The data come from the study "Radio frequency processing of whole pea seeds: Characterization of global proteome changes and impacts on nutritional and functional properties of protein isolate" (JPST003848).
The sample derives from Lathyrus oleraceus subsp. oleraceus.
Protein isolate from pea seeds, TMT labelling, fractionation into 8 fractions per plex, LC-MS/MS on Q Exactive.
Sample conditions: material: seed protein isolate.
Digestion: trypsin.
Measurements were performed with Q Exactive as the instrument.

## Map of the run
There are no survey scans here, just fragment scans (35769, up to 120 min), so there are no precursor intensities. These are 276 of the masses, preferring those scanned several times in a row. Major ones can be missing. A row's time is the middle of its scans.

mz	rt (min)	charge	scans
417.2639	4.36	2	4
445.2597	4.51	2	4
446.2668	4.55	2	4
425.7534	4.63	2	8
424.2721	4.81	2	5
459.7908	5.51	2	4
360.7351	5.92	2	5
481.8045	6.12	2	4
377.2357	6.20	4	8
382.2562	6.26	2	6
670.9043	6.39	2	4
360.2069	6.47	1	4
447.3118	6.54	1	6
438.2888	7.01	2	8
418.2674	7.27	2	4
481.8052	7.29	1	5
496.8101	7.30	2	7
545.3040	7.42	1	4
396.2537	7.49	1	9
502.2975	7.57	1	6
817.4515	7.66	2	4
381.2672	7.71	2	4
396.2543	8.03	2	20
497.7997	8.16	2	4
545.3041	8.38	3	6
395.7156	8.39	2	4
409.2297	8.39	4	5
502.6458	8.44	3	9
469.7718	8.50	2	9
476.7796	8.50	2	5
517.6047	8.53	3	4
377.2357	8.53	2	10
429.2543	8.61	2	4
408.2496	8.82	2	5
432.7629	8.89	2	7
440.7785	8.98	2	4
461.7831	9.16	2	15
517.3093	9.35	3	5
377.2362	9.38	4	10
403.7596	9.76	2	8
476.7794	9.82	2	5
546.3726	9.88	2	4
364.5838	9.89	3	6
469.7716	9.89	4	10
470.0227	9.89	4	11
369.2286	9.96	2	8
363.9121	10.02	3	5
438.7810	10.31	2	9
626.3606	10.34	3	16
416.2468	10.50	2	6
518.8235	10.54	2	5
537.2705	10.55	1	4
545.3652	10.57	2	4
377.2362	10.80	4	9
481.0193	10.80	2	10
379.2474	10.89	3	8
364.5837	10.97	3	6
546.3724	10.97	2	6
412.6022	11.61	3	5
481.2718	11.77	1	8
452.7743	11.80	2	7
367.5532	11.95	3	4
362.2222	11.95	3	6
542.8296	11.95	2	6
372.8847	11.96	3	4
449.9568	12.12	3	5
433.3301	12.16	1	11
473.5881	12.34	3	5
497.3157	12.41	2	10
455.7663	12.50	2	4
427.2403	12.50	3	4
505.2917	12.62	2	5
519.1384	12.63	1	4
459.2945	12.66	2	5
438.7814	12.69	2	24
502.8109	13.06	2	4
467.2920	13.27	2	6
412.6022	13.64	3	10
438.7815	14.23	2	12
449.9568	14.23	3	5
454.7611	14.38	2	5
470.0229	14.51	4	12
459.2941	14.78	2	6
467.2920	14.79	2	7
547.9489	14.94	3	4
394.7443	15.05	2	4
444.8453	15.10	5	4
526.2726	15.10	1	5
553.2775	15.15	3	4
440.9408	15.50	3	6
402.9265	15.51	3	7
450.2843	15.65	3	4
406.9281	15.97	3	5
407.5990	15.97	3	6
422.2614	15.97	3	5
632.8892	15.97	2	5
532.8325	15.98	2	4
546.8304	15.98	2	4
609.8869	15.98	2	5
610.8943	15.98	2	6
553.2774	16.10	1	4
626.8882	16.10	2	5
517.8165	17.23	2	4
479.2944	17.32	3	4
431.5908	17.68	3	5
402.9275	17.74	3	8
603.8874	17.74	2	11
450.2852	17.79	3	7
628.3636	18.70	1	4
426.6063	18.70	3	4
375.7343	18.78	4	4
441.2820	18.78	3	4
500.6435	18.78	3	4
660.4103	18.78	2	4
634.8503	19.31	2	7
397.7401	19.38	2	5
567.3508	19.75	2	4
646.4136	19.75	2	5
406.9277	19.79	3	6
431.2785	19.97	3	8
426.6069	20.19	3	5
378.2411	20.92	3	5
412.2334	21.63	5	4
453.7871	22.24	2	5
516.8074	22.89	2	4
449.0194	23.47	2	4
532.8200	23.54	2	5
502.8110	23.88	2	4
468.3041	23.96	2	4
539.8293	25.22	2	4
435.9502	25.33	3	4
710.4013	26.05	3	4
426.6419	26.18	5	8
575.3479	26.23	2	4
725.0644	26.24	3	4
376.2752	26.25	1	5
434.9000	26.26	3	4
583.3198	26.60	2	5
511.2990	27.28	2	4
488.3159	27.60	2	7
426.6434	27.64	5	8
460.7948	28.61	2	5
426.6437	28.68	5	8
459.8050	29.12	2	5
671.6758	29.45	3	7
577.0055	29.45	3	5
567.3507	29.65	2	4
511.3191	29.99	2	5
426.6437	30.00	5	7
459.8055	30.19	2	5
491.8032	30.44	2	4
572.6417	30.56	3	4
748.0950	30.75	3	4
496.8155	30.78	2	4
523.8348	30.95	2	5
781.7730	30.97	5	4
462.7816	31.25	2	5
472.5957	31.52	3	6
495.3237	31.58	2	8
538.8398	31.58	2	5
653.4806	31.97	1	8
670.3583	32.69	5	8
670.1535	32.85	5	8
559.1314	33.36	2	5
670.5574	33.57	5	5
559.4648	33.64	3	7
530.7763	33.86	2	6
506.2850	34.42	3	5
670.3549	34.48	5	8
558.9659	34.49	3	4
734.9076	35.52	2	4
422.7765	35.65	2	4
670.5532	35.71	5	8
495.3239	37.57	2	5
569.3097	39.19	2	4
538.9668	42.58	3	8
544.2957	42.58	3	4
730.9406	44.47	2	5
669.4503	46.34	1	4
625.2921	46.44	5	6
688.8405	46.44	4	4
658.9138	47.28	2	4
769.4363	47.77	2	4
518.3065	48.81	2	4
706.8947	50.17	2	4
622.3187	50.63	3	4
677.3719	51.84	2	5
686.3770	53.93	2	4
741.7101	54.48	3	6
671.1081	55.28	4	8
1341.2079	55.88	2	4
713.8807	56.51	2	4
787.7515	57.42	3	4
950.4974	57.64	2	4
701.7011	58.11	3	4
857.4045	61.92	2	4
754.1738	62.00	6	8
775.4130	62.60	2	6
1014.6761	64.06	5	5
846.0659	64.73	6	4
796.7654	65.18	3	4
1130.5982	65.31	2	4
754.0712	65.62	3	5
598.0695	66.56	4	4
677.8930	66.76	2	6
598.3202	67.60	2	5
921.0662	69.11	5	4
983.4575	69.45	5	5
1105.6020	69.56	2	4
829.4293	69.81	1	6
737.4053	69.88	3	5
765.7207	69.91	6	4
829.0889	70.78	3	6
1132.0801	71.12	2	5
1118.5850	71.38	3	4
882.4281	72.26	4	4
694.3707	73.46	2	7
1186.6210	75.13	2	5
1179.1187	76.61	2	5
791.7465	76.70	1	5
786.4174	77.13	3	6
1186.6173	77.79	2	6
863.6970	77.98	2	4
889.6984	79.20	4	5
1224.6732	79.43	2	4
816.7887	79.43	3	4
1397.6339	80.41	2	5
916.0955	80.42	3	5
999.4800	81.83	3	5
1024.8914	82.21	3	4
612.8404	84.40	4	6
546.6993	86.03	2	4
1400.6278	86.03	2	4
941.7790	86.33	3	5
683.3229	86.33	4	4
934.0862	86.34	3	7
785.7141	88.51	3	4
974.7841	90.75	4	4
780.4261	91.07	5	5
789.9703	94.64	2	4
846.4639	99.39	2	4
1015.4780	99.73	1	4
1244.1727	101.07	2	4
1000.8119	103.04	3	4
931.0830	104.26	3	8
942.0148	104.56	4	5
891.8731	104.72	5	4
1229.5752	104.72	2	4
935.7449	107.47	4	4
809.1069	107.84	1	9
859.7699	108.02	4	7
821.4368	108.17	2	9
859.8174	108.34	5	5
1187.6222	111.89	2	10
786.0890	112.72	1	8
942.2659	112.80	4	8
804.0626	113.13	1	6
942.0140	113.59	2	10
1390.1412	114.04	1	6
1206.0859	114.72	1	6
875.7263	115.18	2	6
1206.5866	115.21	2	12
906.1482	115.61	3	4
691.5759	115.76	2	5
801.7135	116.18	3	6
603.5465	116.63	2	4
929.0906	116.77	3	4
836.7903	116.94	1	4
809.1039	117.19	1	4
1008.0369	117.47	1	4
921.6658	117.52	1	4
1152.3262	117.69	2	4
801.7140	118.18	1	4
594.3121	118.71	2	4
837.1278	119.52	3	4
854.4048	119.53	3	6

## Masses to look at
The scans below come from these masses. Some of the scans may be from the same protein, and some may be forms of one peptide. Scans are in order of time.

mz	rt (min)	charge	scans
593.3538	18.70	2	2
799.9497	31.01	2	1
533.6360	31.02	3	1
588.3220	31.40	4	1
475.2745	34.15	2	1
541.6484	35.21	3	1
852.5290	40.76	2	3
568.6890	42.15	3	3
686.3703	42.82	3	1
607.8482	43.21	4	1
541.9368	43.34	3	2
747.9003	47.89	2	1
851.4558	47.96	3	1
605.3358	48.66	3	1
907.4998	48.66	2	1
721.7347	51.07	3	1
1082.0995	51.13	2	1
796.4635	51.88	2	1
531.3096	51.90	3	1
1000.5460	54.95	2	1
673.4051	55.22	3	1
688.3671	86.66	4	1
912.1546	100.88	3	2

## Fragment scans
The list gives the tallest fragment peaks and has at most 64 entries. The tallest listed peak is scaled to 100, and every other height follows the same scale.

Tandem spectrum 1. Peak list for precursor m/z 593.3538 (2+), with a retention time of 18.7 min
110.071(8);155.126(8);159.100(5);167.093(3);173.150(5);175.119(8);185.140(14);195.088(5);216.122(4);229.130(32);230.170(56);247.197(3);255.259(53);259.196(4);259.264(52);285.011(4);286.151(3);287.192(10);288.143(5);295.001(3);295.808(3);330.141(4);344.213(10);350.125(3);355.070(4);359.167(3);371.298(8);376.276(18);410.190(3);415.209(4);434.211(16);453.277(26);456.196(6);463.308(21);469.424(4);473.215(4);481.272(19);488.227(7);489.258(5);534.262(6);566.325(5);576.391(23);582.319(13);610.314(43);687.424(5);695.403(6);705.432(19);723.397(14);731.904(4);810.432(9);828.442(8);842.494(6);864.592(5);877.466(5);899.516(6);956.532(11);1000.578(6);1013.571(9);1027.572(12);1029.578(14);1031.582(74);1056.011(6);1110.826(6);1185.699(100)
Labelled peaks: p (1185.699) | cleaved tag (230.170) | b4 (610.314) | a3 (453.277) | y3 (576.391) | y2 (463.308) | b3 (481.272) | y4 (705.432) | y1 (376.276) | b5 (723.397) | a4 (582.319) | b2 (344.213) | b1 (287.192) | b6 (810.432) | imm H (110.071) | a5 (695.403) | y5 (842.494) | y6 (899.516) | y4-H2O (687.424) | a1 (259.196)
Ranking: {"[+229.1629]-GGHELSK[+229.1629]": "firm, 99%"}
From: Superoxide dismutase [Cu-Zn] (SODCC, Q02610)

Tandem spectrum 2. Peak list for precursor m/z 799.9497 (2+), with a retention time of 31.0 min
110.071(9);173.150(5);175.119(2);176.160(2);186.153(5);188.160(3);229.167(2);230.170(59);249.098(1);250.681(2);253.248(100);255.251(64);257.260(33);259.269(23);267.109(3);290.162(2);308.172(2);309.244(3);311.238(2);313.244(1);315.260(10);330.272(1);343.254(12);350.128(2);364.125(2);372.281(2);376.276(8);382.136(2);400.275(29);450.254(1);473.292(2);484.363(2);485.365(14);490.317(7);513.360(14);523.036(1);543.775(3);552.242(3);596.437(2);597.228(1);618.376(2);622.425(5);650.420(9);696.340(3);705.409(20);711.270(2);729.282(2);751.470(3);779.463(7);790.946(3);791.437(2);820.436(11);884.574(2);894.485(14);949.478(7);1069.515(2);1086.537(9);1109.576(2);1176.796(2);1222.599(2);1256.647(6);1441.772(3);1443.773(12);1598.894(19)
Labelled peaks: cleaved tag (230.170) | b2 (400.275) | y4 (705.409) | p (1598.894) | a3 (485.365) | b3 (513.360) | b6 (894.485) | b1 (343.254) | y5 (820.436) | a1 (315.260) | imm H (110.071) | b4 (650.420) | y7 (1086.537) | y1 (376.276) | b5 (779.463) | y6 (949.478) | y2 (490.317) | y9 (1256.647) | a4 (622.425) | y7(2+) (543.775) | p-H2O(2+) (790.946) | a5 (751.470) | y3 (618.376) | a2 (372.281) | int HED (382.136) | p-NH3(2+) (791.437) | b8 (1109.576) | y2-NH3 (473.292) | y7-NH3 (1069.515) | int GIH (308.172) | int HED-H2O (364.125)
Ranking: {"[+229.1629]-LGIHEDSQNK[+229.1629]": "firm, 99%"}
From: Histidine kinase/HSP90-like ATPase domain-containing protein (KIW84_054678, A0A9D5AIS4)

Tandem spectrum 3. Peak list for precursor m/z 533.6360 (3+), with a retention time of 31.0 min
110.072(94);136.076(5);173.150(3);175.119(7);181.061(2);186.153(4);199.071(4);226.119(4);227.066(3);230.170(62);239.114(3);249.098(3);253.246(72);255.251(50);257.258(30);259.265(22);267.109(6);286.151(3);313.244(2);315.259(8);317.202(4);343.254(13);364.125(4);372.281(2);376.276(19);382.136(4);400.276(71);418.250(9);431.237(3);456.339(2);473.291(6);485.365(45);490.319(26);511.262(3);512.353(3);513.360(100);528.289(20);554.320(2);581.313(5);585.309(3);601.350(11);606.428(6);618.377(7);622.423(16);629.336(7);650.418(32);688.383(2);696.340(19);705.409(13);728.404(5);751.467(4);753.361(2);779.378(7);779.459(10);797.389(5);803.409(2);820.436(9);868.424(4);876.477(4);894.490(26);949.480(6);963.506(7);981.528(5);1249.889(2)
Same neutral mass as scan 2, in a different charge state and at about the same time. Recurring here: scan 2's b5, b6, y1, y2, y3, y4, y5 and y6.
Labelled peaks: b3 (513.360) | imm H (110.072) | b2 (400.276) | cleaved tag (230.170) | a3 (485.365) | b4 (650.418) | y2 (490.319) | b6 (894.490) | y1 (376.276) | a4 (622.423) | b1 (343.254) | y4 (705.409) | y3-NH3 (601.350) | b5 (779.459) | y5 (820.436) | a1 (315.259) | b7-H2O (963.506) | y3 (618.377) | y2-NH3 (473.291) | int HE (267.109) | y6 (949.480) | b7 (981.528) | int HED-H2O (364.125) | b6-H2O (876.477) | int HED (382.136) | a5 (751.467) | int HE-H2O (249.098) | int HE-CO (239.114) | a2 (372.281) | y5-NH3 (803.409) | y4-NH3 (688.383)
Ranking: {"[+229.1629]-LGIHEDSQNK[+229.1629]": "firm, 99%"}
From: Histidine kinase/HSP90-like ATPase domain-containing protein (KIW84_054678, A0A9D5AIS4)

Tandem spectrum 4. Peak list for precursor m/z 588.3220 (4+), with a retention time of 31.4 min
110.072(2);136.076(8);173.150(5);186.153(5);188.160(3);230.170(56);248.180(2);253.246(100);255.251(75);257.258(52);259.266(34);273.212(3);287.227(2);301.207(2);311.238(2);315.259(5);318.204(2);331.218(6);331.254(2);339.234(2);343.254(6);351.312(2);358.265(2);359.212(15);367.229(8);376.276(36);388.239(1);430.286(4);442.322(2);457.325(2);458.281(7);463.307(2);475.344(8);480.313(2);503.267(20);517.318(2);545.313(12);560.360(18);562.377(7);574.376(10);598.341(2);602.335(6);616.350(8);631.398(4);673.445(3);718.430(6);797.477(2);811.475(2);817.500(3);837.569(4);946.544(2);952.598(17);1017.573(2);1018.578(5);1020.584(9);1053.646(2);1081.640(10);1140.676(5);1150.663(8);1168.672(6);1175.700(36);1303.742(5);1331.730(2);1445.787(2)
Labelled peaks: cleaved tag (230.170) | y1 (376.276) | b4 (952.598) | b5 (1081.640) | imm Y (136.076) | b1 (367.229) | b6-H2O (1150.663) | y2 (475.344) | y3 (562.377) | b6 (1168.672) | a6 (1140.676) | a7 (1303.742) | b3 (837.569) | imm H (110.072) | b2 (480.313) | b4(3+) (318.204) | b8 (1445.787) | a1 (339.234) | b7 (1331.730) | a5 (1053.646) | y1-H2O (358.265)
Ranking: {"[+229.1629]-HLK[+229.1629]DESYNNNDSVK[+229.1629]": "firm, 99%"}
From: Uncharacterized protein (KIW84_010468, A0A9D5BE63)

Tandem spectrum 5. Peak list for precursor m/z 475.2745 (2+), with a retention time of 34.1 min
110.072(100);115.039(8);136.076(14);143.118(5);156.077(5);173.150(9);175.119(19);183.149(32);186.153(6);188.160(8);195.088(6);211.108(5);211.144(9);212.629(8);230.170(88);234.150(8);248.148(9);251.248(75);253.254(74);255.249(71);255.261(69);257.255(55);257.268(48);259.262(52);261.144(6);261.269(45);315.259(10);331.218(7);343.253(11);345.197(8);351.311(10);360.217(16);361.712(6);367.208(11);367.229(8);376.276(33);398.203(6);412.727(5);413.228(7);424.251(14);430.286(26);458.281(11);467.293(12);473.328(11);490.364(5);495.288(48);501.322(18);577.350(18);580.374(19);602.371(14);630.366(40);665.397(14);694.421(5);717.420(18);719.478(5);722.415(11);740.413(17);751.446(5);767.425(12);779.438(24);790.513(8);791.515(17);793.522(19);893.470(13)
Labelled peaks: none made
Ranking: no reliable match

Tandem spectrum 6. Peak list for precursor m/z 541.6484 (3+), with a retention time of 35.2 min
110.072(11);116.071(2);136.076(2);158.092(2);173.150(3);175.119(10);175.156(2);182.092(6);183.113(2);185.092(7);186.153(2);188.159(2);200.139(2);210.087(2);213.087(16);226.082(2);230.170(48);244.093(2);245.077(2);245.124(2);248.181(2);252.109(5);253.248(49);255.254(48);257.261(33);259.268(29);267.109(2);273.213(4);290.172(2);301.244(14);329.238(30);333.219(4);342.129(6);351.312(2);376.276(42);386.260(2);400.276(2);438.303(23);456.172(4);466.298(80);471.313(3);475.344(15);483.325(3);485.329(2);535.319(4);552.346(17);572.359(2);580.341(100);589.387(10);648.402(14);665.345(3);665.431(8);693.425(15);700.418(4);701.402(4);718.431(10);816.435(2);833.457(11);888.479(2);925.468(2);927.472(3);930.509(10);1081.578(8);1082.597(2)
Labelled peaks: b3 (580.341) | b2 (466.298) | cleaved tag (230.170) | y1 (376.276) | b1 (329.238) | a2 (438.303) | a3 (552.346) | int PD (213.087) | b4 (693.425) | y2 (475.344) | a1 (301.244) | y5 (833.457) | imm H (110.072) | y4 (718.431) | y3 (589.387) | y6 (930.509) | a4 (665.431) | int PD-CO (185.092) | int PDE (342.129) | int HN (252.109) | y4-H2O (700.418) | y4-NH3 (701.402) | int PDEN (456.172) | y5-NH3 (816.435) | y3-NH3 (572.359) | int DE (245.077) | b6-NH3 (888.479) | int EN (244.093) | int EN-H2O (226.082)
Ranking: {"[+229.1629]-VHNLPDENVK[+229.1629]": "firm, 99%"}
From: Uncharacterized protein (KIW84_010468, A0A9D5BE63)

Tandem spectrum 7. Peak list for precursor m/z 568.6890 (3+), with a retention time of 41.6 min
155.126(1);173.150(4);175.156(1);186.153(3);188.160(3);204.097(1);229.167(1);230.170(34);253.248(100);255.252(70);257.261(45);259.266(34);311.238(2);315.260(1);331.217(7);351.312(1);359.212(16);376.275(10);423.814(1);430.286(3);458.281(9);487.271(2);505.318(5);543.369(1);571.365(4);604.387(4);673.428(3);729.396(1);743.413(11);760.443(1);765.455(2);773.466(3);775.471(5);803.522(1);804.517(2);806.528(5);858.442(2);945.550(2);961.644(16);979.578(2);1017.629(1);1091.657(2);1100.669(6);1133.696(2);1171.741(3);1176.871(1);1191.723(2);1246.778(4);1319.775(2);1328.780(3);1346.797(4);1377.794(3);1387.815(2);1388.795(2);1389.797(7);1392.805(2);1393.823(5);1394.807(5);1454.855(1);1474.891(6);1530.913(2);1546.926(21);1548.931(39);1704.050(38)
Labelled peaks: p (1704.050) | cleaved tag (230.170) | y4 (961.644) | b1 (359.212) | b5 (743.413) | y1 (376.275) | b2 (458.281) | a1 (331.217) | b6 (1100.669) | y2 (505.318) | b3 (571.365) | y3 (604.387) | y7 (1246.778) | b8 (1328.780) | a2 (430.286) | y8(2+) (673.428) | y6 (1133.696) | a3 (543.369)
Ranking: {"[+229.1629]-EVLGDK[+229.1629]VEK[+229.1629]": "firm, 99%"}
From: Histidine kinase/HSP90-like ATPase domain-containing protein (KIW84_054678, A0A9D5AIS4)

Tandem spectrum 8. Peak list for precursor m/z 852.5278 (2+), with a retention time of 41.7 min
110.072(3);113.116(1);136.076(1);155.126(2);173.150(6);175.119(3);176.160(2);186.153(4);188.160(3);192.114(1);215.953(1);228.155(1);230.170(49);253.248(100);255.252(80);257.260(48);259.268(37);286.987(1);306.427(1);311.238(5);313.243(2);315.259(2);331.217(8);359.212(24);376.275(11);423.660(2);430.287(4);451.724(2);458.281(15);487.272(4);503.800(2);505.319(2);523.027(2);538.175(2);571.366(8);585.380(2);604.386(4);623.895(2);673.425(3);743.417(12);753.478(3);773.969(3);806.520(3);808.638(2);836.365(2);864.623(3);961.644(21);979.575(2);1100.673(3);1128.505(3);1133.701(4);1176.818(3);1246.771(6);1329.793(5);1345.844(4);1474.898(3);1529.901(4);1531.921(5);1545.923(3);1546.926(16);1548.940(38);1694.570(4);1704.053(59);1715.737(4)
Same neutral mass as scan 7, at another charge and at about the same time. The peaks in common include that scan's b6, y1, y2, y3, y4, y6, y7 and y8(2+).
Labelled peaks: p (1704.053) | cleaved tag (230.170) | b1 (359.212) | y4 (961.644) | b2 (458.281) | b5 (743.417) | y1 (376.275) | b3 (571.366) | a1 (331.217) | y7 (1246.771) | y8 (1345.844) | a2 (430.287) | y6 (1133.701) | y3 (604.386) | y8(2+) (673.425) | b6 (1100.673) | y2 (505.319) | y7(2+) (623.895)
Ranking: {"[+229.1629]-EVLGDK[+229.1629]VEK[+229.1629]": "firm, 99%"}
From: Histidine kinase/HSP90-like ATPase domain-containing protein (KIW84_054678, A0A9D5AIS4)

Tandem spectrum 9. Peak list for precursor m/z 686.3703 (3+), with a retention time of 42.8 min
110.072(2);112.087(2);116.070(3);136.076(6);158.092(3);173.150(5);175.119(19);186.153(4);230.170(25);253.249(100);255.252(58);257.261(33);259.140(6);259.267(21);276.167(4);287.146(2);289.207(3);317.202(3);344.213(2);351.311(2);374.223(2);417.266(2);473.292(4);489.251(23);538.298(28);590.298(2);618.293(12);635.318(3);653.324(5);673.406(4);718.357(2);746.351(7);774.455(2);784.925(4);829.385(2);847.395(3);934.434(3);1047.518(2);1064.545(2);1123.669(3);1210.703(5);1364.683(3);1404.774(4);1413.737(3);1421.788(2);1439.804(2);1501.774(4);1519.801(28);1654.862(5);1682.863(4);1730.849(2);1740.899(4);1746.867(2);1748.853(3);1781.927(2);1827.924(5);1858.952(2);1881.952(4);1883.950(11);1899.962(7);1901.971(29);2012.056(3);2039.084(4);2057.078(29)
Labelled peaks: p (2057.078) | b10 (1519.801) | y4 (538.298) | cleaved tag (230.170) | b3 (489.251) | y1 (175.119) | b4 (618.293) | b5 (746.351) | imm Y (136.076) | y2-NH3 (259.140) | a11 (1654.862) | y8 (1210.703) | y5 (653.324) | y2 (276.167) | b11 (1682.863) | b9 (1404.774) | y13 (1740.899) | int SLK[+229.1629]D (673.406) | y11(2+) (784.925) | b6 (847.395) | y7 (1123.669) | y1-NH3 (158.092) | y5-H2O (635.318) | b1 (317.202) | b7 (934.434) | a1 (289.207) | a4 (590.298) | y10-H2O (1421.788) | b8 (1047.518) | imm R-NH3 (112.087) | y10 (1439.804) | b12 (1781.927) | b6-H2O (829.385) | b2 (374.223) | a5 (718.357)
Ranking: {"[+229.1629]-SGDEQTSLK[+229.1629]DYVTR": "firm, 99%"}
From: Histidine kinase/HSP90-like ATPase domain-containing protein (KIW84_054678, A0A9D5AIS4)

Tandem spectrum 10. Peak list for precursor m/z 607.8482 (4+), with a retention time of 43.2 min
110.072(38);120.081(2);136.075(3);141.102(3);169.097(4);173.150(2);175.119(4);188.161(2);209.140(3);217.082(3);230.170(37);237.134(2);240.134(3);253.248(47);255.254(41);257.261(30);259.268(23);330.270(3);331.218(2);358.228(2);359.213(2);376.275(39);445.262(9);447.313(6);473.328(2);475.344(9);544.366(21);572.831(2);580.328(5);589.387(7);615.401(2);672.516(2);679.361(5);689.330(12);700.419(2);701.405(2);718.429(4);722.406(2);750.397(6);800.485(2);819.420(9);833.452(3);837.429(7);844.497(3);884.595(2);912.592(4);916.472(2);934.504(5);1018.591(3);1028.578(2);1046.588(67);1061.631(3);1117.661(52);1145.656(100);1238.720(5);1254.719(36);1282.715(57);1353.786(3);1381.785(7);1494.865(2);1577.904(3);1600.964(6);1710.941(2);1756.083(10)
Labelled peaks: b6 (1145.656) | b5 (1046.588) | b7 (1282.715) | a6 (1117.661) | y1 (376.275) | imm H (110.072) | cleaved tag (230.170) | a7 (1254.719) | b4 (689.330) | y2 (475.344) | b2 (445.262) | b8 (1381.785) | y3 (589.387) | y6 (934.504) | y4 (718.429) | y5 (833.452) | b10-H2O (1577.904) | a8 (1353.786) | int TD (217.082) | int VH-CO (209.140) | a5 (1018.591) | b11 (1710.941) | b9 (1494.865) | b1 (331.218) | y4-NH3 (701.405) | y4-H2O (700.419) | b5-H2O (1028.578) | int VH (237.134)
Ranking: {"[+229.1629]-TNEDK[+229.1629]VHVLTDENVK[+229.1629]": "firm, 99%"}
From: Uncharacterized protein (KIW84_010468, A0A9D5BE63)

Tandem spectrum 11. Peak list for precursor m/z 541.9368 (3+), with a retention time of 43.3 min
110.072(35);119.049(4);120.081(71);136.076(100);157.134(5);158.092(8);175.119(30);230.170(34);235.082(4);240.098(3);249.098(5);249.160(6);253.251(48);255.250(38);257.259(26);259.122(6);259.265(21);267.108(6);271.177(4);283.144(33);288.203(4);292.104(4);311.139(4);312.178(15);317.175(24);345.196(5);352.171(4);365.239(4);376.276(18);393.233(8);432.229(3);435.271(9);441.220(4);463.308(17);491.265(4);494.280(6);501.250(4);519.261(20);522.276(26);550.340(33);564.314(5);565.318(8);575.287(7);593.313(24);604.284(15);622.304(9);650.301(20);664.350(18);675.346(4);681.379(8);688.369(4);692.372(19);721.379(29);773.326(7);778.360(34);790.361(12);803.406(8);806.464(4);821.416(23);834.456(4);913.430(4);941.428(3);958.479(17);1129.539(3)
Labelled peaks: imm Y (136.076) | cleaved tag (230.170) | b6 (778.360) | y3 (550.340) | b3 (519.261) | b4 (650.301) | y1 (376.276) | y4-NH3 (664.350) | y2 (463.308) | a4 (622.304) | y4 (681.379) | b1 (345.196) | a3 (491.265) | b3-H2O (501.250) | a7 (913.430) | b7 (941.428) | b2 (432.229)
Ranking: {"[+229.1629]-DSSMAGYMSSK[+229.1629] picked at isotope +2": "firm, 99%"}
From: Histidine kinase/HSP90-like ATPase domain-containing protein (KIW84_054678, A0A9D5AIS4)

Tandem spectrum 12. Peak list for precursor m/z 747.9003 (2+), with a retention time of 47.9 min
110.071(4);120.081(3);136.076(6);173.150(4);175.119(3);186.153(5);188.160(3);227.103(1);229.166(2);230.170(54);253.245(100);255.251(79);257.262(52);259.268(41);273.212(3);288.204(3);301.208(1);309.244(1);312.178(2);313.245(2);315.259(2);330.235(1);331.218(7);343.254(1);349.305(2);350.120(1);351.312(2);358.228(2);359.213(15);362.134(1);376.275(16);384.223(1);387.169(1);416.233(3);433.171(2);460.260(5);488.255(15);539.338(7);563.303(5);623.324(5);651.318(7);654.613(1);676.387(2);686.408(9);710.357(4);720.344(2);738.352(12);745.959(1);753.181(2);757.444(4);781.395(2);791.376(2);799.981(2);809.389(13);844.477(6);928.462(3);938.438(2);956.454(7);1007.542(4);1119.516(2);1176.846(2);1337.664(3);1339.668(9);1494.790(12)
Labelled peaks: cleaved tag (230.170) | y1 (376.275) | b2 (488.255) | b1 (359.213) | b5 (809.389) | p (1494.790) | b4 (738.352) | y3 (686.408) | b3 (651.318) | y2 (539.338) | a1 (331.218) | b6 (956.454) | imm Y (136.076) | y5 (844.477) | a2 (460.260) | a3 (623.324) | y4 (757.444) | y6 (1007.542) | a4 (710.357) | a6 (928.462) | imm F (120.081) | b6-H2O (938.438) | b7 (1119.516) | b4-H2O (720.344) | b5-H2O (791.376) | a5 (781.395)
Ranking: {"[+229.1629]-EEYSAFYK[+229.1629]": "firm, 99%"}
From: Histidine kinase/HSP90-like ATPase domain-containing protein (KIW84_054678, A0A9D5AIS4)

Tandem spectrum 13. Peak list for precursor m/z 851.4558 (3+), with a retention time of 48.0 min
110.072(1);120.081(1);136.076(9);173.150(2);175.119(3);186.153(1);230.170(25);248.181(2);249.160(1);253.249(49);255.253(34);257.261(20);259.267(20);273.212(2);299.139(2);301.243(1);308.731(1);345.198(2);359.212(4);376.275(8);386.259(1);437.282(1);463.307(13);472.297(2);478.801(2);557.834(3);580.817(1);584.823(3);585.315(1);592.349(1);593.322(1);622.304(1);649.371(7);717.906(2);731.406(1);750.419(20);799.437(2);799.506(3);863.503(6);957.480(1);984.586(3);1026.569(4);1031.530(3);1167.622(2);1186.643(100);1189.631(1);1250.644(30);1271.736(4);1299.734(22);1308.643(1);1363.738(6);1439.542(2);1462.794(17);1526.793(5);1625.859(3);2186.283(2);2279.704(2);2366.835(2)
Labelled peaks: b7-CH4SO (1186.643) | b7 (1250.644) | cleaved tag (230.170) | b8-CH4SO (1299.734) | y5 (750.419) | b9-CH4SO (1462.794) | y2 (463.307) | imm Y (136.076) | y1 (376.275) | y4 (649.371) | b3 (863.503) | b8 (1363.738) | b9 (1526.793) | y7 (1026.569) | b10-CH4SO (1625.859) | b5-CH4SO (984.586) | b3-CH4SO (799.506) | y3 (592.349) | y8 (1189.631)
Ranking: {"[+229.1629]-M[+15.9949]K[+229.1629]EGQSDIYYITGESK[+229.1629]": "firm, 99%"}
From: Histidine kinase/HSP90-like ATPase domain-containing protein (KIW84_054678, A0A9D5AIS4)

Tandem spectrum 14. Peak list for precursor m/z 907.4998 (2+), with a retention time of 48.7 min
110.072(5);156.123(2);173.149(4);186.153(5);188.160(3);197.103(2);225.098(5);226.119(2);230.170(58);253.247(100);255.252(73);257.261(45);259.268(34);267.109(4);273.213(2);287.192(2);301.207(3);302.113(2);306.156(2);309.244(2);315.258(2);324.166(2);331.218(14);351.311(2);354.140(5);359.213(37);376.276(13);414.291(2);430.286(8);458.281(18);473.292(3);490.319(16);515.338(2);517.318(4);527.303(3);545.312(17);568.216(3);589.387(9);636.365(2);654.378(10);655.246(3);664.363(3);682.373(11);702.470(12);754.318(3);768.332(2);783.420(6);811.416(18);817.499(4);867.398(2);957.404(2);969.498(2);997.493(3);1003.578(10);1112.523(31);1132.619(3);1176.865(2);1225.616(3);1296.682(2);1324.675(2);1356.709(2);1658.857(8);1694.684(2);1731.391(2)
Labelled peaks: cleaved tag (230.170) | b1 (359.213) | b7 (1112.523) | b5 (811.416) | b2 (458.281) | b3 (545.312) | y2 (490.319) | a1 (331.218) | y1 (376.276) | y4 (702.470) | b4 (682.373) | a4 (654.378) | y6 (1003.578) | y3 (589.387) | a2 (430.286) | a5 (783.420) | int SHE (354.140) | imm H (110.072) | a3 (517.318) | y5 (817.499) | y7 (1132.619) | b3-H2O (527.303) | b4-H2O (664.363) | int HEWD (568.216) | y2-NH3 (473.292) | b8 (1225.616) | b6 (997.493) | b9 (1324.675) | a6 (969.498) | int VSH (324.166) | int VSH-H2O (306.156) | a9 (1296.682) | y9 (1356.709)
Ranking: {"[+229.1629]-EVSHEWDLVNK[+229.1629]": "firm, 99%"}
From: Histidine kinase/HSP90-like ATPase domain-containing protein (KIW84_054678, A0A9D5AIS4)

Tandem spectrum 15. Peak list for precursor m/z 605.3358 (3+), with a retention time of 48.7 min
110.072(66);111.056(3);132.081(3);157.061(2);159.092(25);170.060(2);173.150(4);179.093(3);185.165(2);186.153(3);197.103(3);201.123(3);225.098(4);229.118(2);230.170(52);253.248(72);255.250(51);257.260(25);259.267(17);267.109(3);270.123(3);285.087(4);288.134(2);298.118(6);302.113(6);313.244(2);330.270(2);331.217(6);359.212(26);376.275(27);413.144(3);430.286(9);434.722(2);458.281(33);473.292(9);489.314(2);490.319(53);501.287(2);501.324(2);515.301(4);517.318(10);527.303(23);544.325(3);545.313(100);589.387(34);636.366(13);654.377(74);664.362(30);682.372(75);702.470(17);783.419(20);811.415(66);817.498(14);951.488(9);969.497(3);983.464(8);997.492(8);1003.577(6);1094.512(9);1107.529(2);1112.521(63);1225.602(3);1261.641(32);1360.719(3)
Same neutral mass as scan 14, in a different charge state and at about the same time. Recurring here: that scan's b7, b8, y1, y2, y3, y4, y5 and y6.
Labelled peaks: b3 (545.313) | b4 (682.372) | a4 (654.377) | b5 (811.415) | imm H (110.072) | b7 (1112.521) | y2 (490.319) | cleaved tag (230.170) | y3 (589.387) | b2 (458.281) | b4-H2O (664.362) | y1 (376.275) | b1 (359.212) | imm W (159.092) | b3-H2O (527.303) | a5 (783.419) | y4 (702.470) | y5 (817.498) | a3 (517.318) | b7-H2O (1094.512) | y2-NH3 (473.292) | a2 (430.286) | b6 (997.492) | a1 (331.217) | int WD (302.113) | y6 (1003.577) | int SH (225.098) | a6 (969.497) | b8 (1225.602) | int DL-CO (201.123) | int SH-CO (197.103) | int HE (267.109) | int DL (229.118)
Ranking: {"[+229.1629]-EVSHEWDLVNK[+229.1629]": "firm, 99%"}
From: Histidine kinase/HSP90-like ATPase domain-containing protein (KIW84_054678, A0A9D5AIS4)

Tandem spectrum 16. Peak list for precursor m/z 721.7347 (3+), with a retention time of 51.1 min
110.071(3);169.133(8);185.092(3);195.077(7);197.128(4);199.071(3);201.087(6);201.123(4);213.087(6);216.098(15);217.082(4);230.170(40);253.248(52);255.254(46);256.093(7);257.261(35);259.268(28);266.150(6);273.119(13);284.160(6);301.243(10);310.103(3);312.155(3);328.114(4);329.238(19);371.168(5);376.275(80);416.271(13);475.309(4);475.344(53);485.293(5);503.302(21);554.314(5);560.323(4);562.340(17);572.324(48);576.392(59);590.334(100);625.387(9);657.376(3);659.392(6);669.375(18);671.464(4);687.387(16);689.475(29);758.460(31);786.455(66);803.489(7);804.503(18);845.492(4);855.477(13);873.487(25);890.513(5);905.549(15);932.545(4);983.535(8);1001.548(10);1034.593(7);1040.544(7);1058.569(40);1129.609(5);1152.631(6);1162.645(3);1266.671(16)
Labelled peaks: b4 (590.334) | y1 (376.275) | b6 (786.455) | y3 (576.392) | y2 (475.344) | b4-H2O (572.324) | b9 (1058.569) | cleaved tag (230.170) | a6 (758.460) | y4 (689.475) | b7 (873.487) | b3 (503.302) | b1 (329.238) | b5-H2O (669.375) | y5 (804.503) | a4 (562.340) | b5 (687.387) | y6 (905.549) | int SQ (216.098) | b7-H2O (855.477) | b2 (416.271) | int SQG (273.119) | b8 (1001.548) | a1 (301.243) | int PV-CO (169.133) | b8-H2O (983.535) | y7 (1034.593) | int AE (201.087) | int SPV-H2O (266.150) | a5 (659.392) | int SPV (284.160) | b3-H2O (485.293) | b10 (1129.609) | int PV (197.128) | a3 (475.309) | a7 (845.492) | int TD (217.082) | int TV (201.123) | y4-H2O (671.464) | y9 (1162.645) | int SP (185.092) | int TD-H2O (199.071)
Ranking: {"[+229.1629]-VSSSPVSQGAETDLTVK[+229.1629]": "firm, 99%"}
From: Uncharacterized protein (KIW84_010468, A0A9D5BE63)

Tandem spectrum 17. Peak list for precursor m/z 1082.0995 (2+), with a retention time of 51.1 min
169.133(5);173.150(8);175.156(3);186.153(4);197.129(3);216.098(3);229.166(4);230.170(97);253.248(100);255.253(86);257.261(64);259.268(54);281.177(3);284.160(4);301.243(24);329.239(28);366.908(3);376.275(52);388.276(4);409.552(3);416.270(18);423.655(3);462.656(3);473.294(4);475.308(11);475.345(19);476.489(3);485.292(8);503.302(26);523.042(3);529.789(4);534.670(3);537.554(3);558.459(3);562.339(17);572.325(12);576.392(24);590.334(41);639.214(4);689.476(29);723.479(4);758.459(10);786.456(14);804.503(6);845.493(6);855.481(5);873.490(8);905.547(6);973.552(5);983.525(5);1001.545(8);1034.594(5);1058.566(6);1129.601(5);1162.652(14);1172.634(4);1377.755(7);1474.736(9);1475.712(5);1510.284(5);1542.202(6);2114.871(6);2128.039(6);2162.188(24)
Same neutral mass as scan 16, in a different charge state and at about the same time. Shared peaks include scan 16's y1, y2, y3, y4, y5, y6, y7 and y9.
Labelled peaks: cleaved tag (230.170) | y1 (376.275) | b4 (590.334) | y4 (689.476) | b1 (329.239) | b3 (503.302) | a1 (301.243) | y3 (576.392) | y2 (475.345) | b2 (416.270) | a4 (562.339) | y9 (1162.652) | b6 (786.456) | b4-H2O (572.325) | a3 (475.308) | a6 (758.459) | b3-H2O (485.292) | b8 (1001.545) | b7 (873.490) | y6 (905.547) | y5 (804.503) | b9 (1058.566) | a7 (845.493) | a8 (973.552) | y7 (1034.594) | b10 (1129.601) | b7-H2O (855.481) | int PV-CO (169.133) | a2 (388.276) | int SPV (284.160) | int PV (197.129) | int SQ (216.098)
Ranking: {"[+229.1629]-VSSSPVSQGAETDLTVK[+229.1629]": "firm, 99%"}
From: Uncharacterized protein (KIW84_010468, A0A9D5BE63)

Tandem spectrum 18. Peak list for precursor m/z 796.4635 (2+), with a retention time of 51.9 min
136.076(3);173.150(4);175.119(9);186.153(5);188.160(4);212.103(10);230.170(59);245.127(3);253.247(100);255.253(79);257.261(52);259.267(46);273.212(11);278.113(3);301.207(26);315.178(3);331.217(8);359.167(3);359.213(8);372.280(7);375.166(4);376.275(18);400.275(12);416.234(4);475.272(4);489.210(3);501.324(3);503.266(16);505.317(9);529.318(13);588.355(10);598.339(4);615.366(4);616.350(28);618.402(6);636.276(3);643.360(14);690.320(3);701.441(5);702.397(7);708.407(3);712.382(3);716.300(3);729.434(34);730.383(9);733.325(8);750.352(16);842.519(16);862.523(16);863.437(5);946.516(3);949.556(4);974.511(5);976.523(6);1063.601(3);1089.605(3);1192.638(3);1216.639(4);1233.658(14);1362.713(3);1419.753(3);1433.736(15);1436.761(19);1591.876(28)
Labelled peaks: cleaved tag (230.170) | b1 (301.207) | y1 (376.275) | y5 (862.523) | b4 (643.360) | b3 (529.318) | b2 (400.275) | a1 (273.212) | y2 (505.317) | a2 (372.280) | y3 (618.402) | b7 (974.511) | y6 (949.556) | a4 (615.366) | b9 (1216.639) | a7 (946.516) | a3 (501.324) | y7 (1063.601) | b5-H2O (712.382) | y8 (1192.638)
Ranking: {"[+229.1629]-AVENSPFLEK[+229.1629]": "good, 90%"}
From: Histidine kinase/HSP90-like ATPase domain-containing protein (KIW84_054678, A0A9D5AIS4)
Probably co-isolated: [+229.1629]-EGSLLLPNYNSR, charge 2, m/z 796.44; its peaks: y1 (175.119) | b2 (416.234) | b3 (503.266) | b4 (616.350) | b5 (729.434) | y6 (750.352) | b6 (842.519) | y7 (863.437) | y8 (976.523) | y9 (1089.605) | y11 (1233.658)

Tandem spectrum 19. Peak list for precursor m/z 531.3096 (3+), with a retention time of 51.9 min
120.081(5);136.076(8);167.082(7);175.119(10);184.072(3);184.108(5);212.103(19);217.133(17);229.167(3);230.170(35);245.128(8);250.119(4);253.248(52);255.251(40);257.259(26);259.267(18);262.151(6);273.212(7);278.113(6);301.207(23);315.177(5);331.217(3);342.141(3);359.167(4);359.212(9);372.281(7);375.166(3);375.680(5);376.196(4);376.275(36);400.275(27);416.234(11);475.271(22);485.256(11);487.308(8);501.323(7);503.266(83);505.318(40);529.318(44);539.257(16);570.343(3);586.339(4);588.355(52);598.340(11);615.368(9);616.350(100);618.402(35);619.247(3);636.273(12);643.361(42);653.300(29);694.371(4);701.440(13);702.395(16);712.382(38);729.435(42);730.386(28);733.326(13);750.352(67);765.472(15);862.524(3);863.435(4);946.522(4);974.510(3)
Same neutral mass as scan 18, at another charge and at about the same time. Shared peaks include that scan's b2, b3, b4, b7, y1, y2, y3 and y5.
Labelled peaks: b3 (529.318) | b4 (643.361) | y2 (505.318) | b5-H2O (712.382) | y1 (376.275) | cleaved tag (230.170) | y3 (618.402) | b5 (730.386) | b2 (400.275) | b1 (301.207) | a5 (702.395) | y4 (765.472) | a4 (615.368) | y2-H2O (487.308) | a2 (372.281) | a1 (273.212) | a3 (501.323) | imm F (120.081) | a7 (946.522) | b7 (974.510) | y5 (862.524)
Ranking: {"[+229.1629]-AVENSPFLEK[+229.1629]": "firm, 99%"}
From: Histidine kinase/HSP90-like ATPase domain-containing protein (KIW84_054678, A0A9D5AIS4)
Probably co-isolated: [+229.1629]-EGSLLLPNYNSR, charge 3, m/z 531.29; its peaks: y1 (175.119) | y2 (262.151) | y3 (376.196) | b2 (416.234) | b3 (503.266) | y4 (539.257) | b4 (616.350) | y5 (653.300) | b5 (729.435) | y6 (750.352) | y7 (863.435)

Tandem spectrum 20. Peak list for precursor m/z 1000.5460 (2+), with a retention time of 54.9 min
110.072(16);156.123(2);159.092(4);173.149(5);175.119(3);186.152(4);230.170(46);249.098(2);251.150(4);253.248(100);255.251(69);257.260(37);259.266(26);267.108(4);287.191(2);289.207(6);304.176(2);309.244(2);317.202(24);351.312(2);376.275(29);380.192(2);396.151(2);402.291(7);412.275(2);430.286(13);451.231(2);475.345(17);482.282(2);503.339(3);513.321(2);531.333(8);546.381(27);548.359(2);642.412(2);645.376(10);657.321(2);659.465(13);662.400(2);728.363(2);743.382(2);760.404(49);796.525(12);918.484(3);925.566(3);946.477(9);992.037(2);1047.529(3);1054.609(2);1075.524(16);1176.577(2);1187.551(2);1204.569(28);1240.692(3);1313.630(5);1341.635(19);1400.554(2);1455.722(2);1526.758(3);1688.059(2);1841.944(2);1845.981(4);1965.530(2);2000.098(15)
Labelled peaks: b5 (760.404) | cleaved tag (230.170) | y1 (376.275) | b8 (1204.569) | y3 (546.381) | b1 (317.202) | b9 (1341.635) | y2 (475.345) | b7 (1075.524) | imm H (110.072) | b2 (430.286) | y4 (659.465) | y5 (796.525) | b4 (645.376) | b6 (946.477) | b3 (531.333) | a2 (402.291) | a1 (289.207) | a9 (1313.630) | imm W (159.092) | int EH (267.108) | int HL (251.150) | a7 (1047.529) | y8 (1240.692) | y6 (925.566) | a6 (918.484) | a3 (503.339) | int EH-H2O (249.098) | a8 (1176.577) | b5-NH3 (743.382) | b2-H2O (412.275) | int EHLA (451.231) | p-NH3(2+) (992.037) | y7 (1054.609) | b8-NH3 (1187.551) | int EEH (396.151) | b3-H2O (513.321) | int EHL (380.192)
Ranking: {"[+229.1629]-SLTNDWEEHLAVK[+229.1629]": "firm, 99%"}
From: Histidine kinase/HSP90-like ATPase domain-containing protein (KIW84_054678, A0A9D5AIS4)

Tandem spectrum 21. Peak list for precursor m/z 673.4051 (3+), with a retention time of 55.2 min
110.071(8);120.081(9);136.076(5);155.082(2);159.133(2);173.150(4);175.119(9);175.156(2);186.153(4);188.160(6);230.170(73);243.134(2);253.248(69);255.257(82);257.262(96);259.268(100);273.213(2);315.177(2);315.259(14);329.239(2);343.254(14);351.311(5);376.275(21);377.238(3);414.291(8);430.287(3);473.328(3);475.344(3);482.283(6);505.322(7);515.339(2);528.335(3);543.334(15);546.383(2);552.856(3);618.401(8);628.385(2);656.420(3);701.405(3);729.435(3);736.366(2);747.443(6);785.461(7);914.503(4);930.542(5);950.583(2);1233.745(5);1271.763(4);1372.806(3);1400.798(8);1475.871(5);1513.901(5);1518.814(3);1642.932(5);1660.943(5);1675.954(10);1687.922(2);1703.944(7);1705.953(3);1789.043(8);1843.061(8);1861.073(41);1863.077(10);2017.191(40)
Labelled peaks: cleaved tag (230.170) | y1 (376.275) | b3 (543.334) | a1 (315.259) | b1 (343.254) | y10 (1675.954) | y3 (618.401) | b8 (1400.798) | b2 (414.291) | y2 (505.322) | b5 (785.461) | y4 (747.443) | y8 (1475.871) | b10 (1642.932) | b9 (1513.901) | y6 (1233.745) | b6 (914.503) | b7 (1271.763) | y5(2+) (552.856) | b4 (656.420) | a8 (1372.806) | y4-H2O (729.435) | a3 (515.339)
Ranking: {"[+229.1629]-LAELEEK[+229.1629]ELEK[+229.1629]": "firm, 99%"}
From: Coiled-coil domain-containing protein (KIW84_050018, A0A9D5ABG0)

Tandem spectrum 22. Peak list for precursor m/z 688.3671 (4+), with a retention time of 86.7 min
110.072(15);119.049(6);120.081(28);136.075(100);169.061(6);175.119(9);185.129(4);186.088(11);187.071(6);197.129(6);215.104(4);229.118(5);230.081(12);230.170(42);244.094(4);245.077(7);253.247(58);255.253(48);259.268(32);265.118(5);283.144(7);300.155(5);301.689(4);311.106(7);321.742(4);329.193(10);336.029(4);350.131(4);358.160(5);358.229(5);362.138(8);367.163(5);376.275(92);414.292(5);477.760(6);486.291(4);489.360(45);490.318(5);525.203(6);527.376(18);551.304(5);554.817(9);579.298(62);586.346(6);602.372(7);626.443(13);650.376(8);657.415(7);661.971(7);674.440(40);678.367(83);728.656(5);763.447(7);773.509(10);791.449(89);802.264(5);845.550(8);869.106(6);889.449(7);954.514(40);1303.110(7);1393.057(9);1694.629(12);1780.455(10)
Labelled peaks: imm Y (136.075) | y1 (376.275) | b5 (791.449) | b4 (678.367) | b3 (579.298) | y2 (489.360) | cleaved tag (230.170) | b6 (954.514) | y4 (674.440) | int GQ (186.088) | y5 (773.509) | int M[+15.9949]VD (362.138) | a4 (650.376) | y4-NH3 (657.415) | int YM[+15.9949] (311.106) | int DE (245.077) | int DA (187.071) | int YM[+15.9949]VD (525.203) | int IDE (358.160) | int DAI (300.155) | a3 (551.304) | int EV (229.118) | int VD (215.104) | int AI (185.129)
Ranking: {"[+229.1629]-GYEVIYM[+15.9949]VDAIDEYAVGQLK[+229.1629]": "tentative, 45%", "[+229.1629]-GYEVLYM[+15.9949]VDAIDEYAVGQLK[+229.1629]": "tentative, 45%"}
I/L variants: identical fragment masses.
From: Histidine kinase/HSP90-like ATPase domain-containing protein (KIW84_054678, A0A9D5AIS4)

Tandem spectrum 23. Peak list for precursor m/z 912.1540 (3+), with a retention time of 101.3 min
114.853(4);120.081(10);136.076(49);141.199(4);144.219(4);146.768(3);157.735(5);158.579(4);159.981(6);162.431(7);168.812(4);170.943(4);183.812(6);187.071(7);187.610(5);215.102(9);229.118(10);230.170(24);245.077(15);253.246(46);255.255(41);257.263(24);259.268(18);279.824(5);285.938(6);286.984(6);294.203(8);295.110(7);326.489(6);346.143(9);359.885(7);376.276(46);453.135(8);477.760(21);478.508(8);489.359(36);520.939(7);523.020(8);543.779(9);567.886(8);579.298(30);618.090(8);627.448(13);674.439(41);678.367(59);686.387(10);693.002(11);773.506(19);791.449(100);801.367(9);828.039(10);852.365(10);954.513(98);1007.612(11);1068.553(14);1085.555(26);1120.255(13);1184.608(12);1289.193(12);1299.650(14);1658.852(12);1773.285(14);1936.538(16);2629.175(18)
Labelled peaks: b5 (791.449) | b6 (954.513) | b4 (678.367) | imm Y (136.076) | y1 (376.276) | y4 (674.439) | y2 (489.359) | b3 (579.298) | b7 (1085.555) | cleaved tag (230.170) | y5 (773.506) | int DE (245.077) | b9 (1299.650) | y7 (1007.612) | int EV (229.118) | int VD (215.102) | int MVD (346.143) | int DA (187.071) | int YM (295.110)
Ranking: {"[+229.1629]-GYEVIYMVDAIDEYAVGQLK[+229.1629]": "tentative, 50%", "[+229.1629]-GYEVLYMVDAIDEYAVGQLK[+229.1629]": "tentative, 50%"}
I/L variants: identical fragment masses.
From: Histidine kinase/HSP90-like ATPase domain-containing protein (KIW84_054678, A0A9D5AIS4)

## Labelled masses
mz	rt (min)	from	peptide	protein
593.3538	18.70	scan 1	[+229.1629]-GGHELSK[+229.1629]	SODCC
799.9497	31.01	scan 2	[+229.1629]-LGIHEDSQNK[+229.1629]	Histidine kinase/HSP90-like ATPase domain-containing protein (A0A9D5AIS4)
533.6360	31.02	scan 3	[+229.1629]-LGIHEDSQNK[+229.1629]	Histidine kinase/HSP90-like ATPase domain-containing protein (A0A9D5AIS4)
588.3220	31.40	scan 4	[+229.1629]-HLK[+229.1629]DESYNNNDSVK[+229.1629]	Uncharacterized protein (A0A9D5BE63)
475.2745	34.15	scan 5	not assigned	-
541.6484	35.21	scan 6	[+229.1629]-VHNLPDENVK[+229.1629]	Uncharacterized protein (A0A9D5BE63)
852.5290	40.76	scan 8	[+229.1629]-EVLGDK[+229.1629]VEK[+229.1629]	Histidine kinase/HSP90-like ATPase domain-containing protein (A0A9D5AIS4)
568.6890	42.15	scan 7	[+229.1629]-EVLGDK[+229.1629]VEK[+229.1629]	Histidine kinase/HSP90-like ATPase domain-containing protein (A0A9D5AIS4)
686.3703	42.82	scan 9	[+229.1629]-SGDEQTSLK[+229.1629]DYVTR	Histidine kinase/HSP90-like ATPase domain-containing protein (A0A9D5AIS4)
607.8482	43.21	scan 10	[+229.1629]-TNEDK[+229.1629]VHVLTDENVK[+229.1629]	Uncharacterized protein (A0A9D5BE63)
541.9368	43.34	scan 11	[+229.1629]-DSSMAGYMSSK[+229.1629] picked at isotope +2	Histidine kinase/HSP90-like ATPase domain-containing protein (A0A9D5AIS4)
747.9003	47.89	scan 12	[+229.1629]-EEYSAFYK[+229.1629]	Histidine kinase/HSP90-like ATPase domain-containing protein (A0A9D5AIS4)
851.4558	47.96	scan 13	[+229.1629]-M[+15.9949]K[+229.1629]EGQSDIYYITGESK[+229.1629]	Histidine kinase/HSP90-like ATPase domain-containing protein (A0A9D5AIS4)
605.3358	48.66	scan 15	[+229.1629]-EVSHEWDLVNK[+229.1629]	Histidine kinase/HSP90-like ATPase domain-containing protein (A0A9D5AIS4)
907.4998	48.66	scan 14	[+229.1629]-EVSHEWDLVNK[+229.1629]	Histidine kinase/HSP90-like ATPase domain-containing protein (A0A9D5AIS4)
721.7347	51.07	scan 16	[+229.1629]-VSSSPVSQGAETDLTVK[+229.1629]	Uncharacterized protein (A0A9D5BE63)
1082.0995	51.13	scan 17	[+229.1629]-VSSSPVSQGAETDLTVK[+229.1629]	Uncharacterized protein (A0A9D5BE63)
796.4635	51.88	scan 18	[+229.1629]-AVENSPFLEK[+229.1629]	Histidine kinase/HSP90-like ATPase domain-containing protein (A0A9D5AIS4)
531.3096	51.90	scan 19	[+229.1629]-AVENSPFLEK[+229.1629]	Histidine kinase/HSP90-like ATPase domain-containing protein (A0A9D5AIS4)
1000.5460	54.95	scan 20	[+229.1629]-SLTNDWEEHLAVK[+229.1629]	Histidine kinase/HSP90-like ATPase domain-containing protein (A0A9D5AIS4)
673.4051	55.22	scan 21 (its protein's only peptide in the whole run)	[+229.1629]-LAELEEK[+229.1629]ELEK[+229.1629]	Coiled-coil domain-containing protein (A0A9D5ABG0) (rests on one peptide)
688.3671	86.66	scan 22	[+229.1629]-GYEVIYM[+15.9949]VDAIDEYAVGQLK[+229.1629] (I or L uncertain)	Histidine kinase/HSP90-like ATPase domain-containing protein (A0A9D5AIS4)
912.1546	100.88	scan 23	[+229.1629]-GYEVIYMVDAIDEYAVGQLK[+229.1629] (I or L uncertain)	Histidine kinase/HSP90-like ATPase domain-containing protein (A0A9D5AIS4)

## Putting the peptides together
- Scans 2, 3, 7, 8, 9, 11, 12, 13, 14, 15, 18, 19, 20, 22 and 23: 10 peptides of Histidine kinase/HSP90-like ATPase domain-containing protein (KIW84_054678, A0A9D5AIS4). These scans cover residues 253-263, 278-298, 418-427, 441-470, 472-481, 486-505, 548-556 and 592-602 of its 699 residues.
- Scans 4, 6, 10, 16 and 17: 4 peptides of Uncharacterized protein (KIW84_010468, A0A9D5BE63). These scans cover residues 148-161, 319-333, 349-365 and 371-380 of its 458 residues.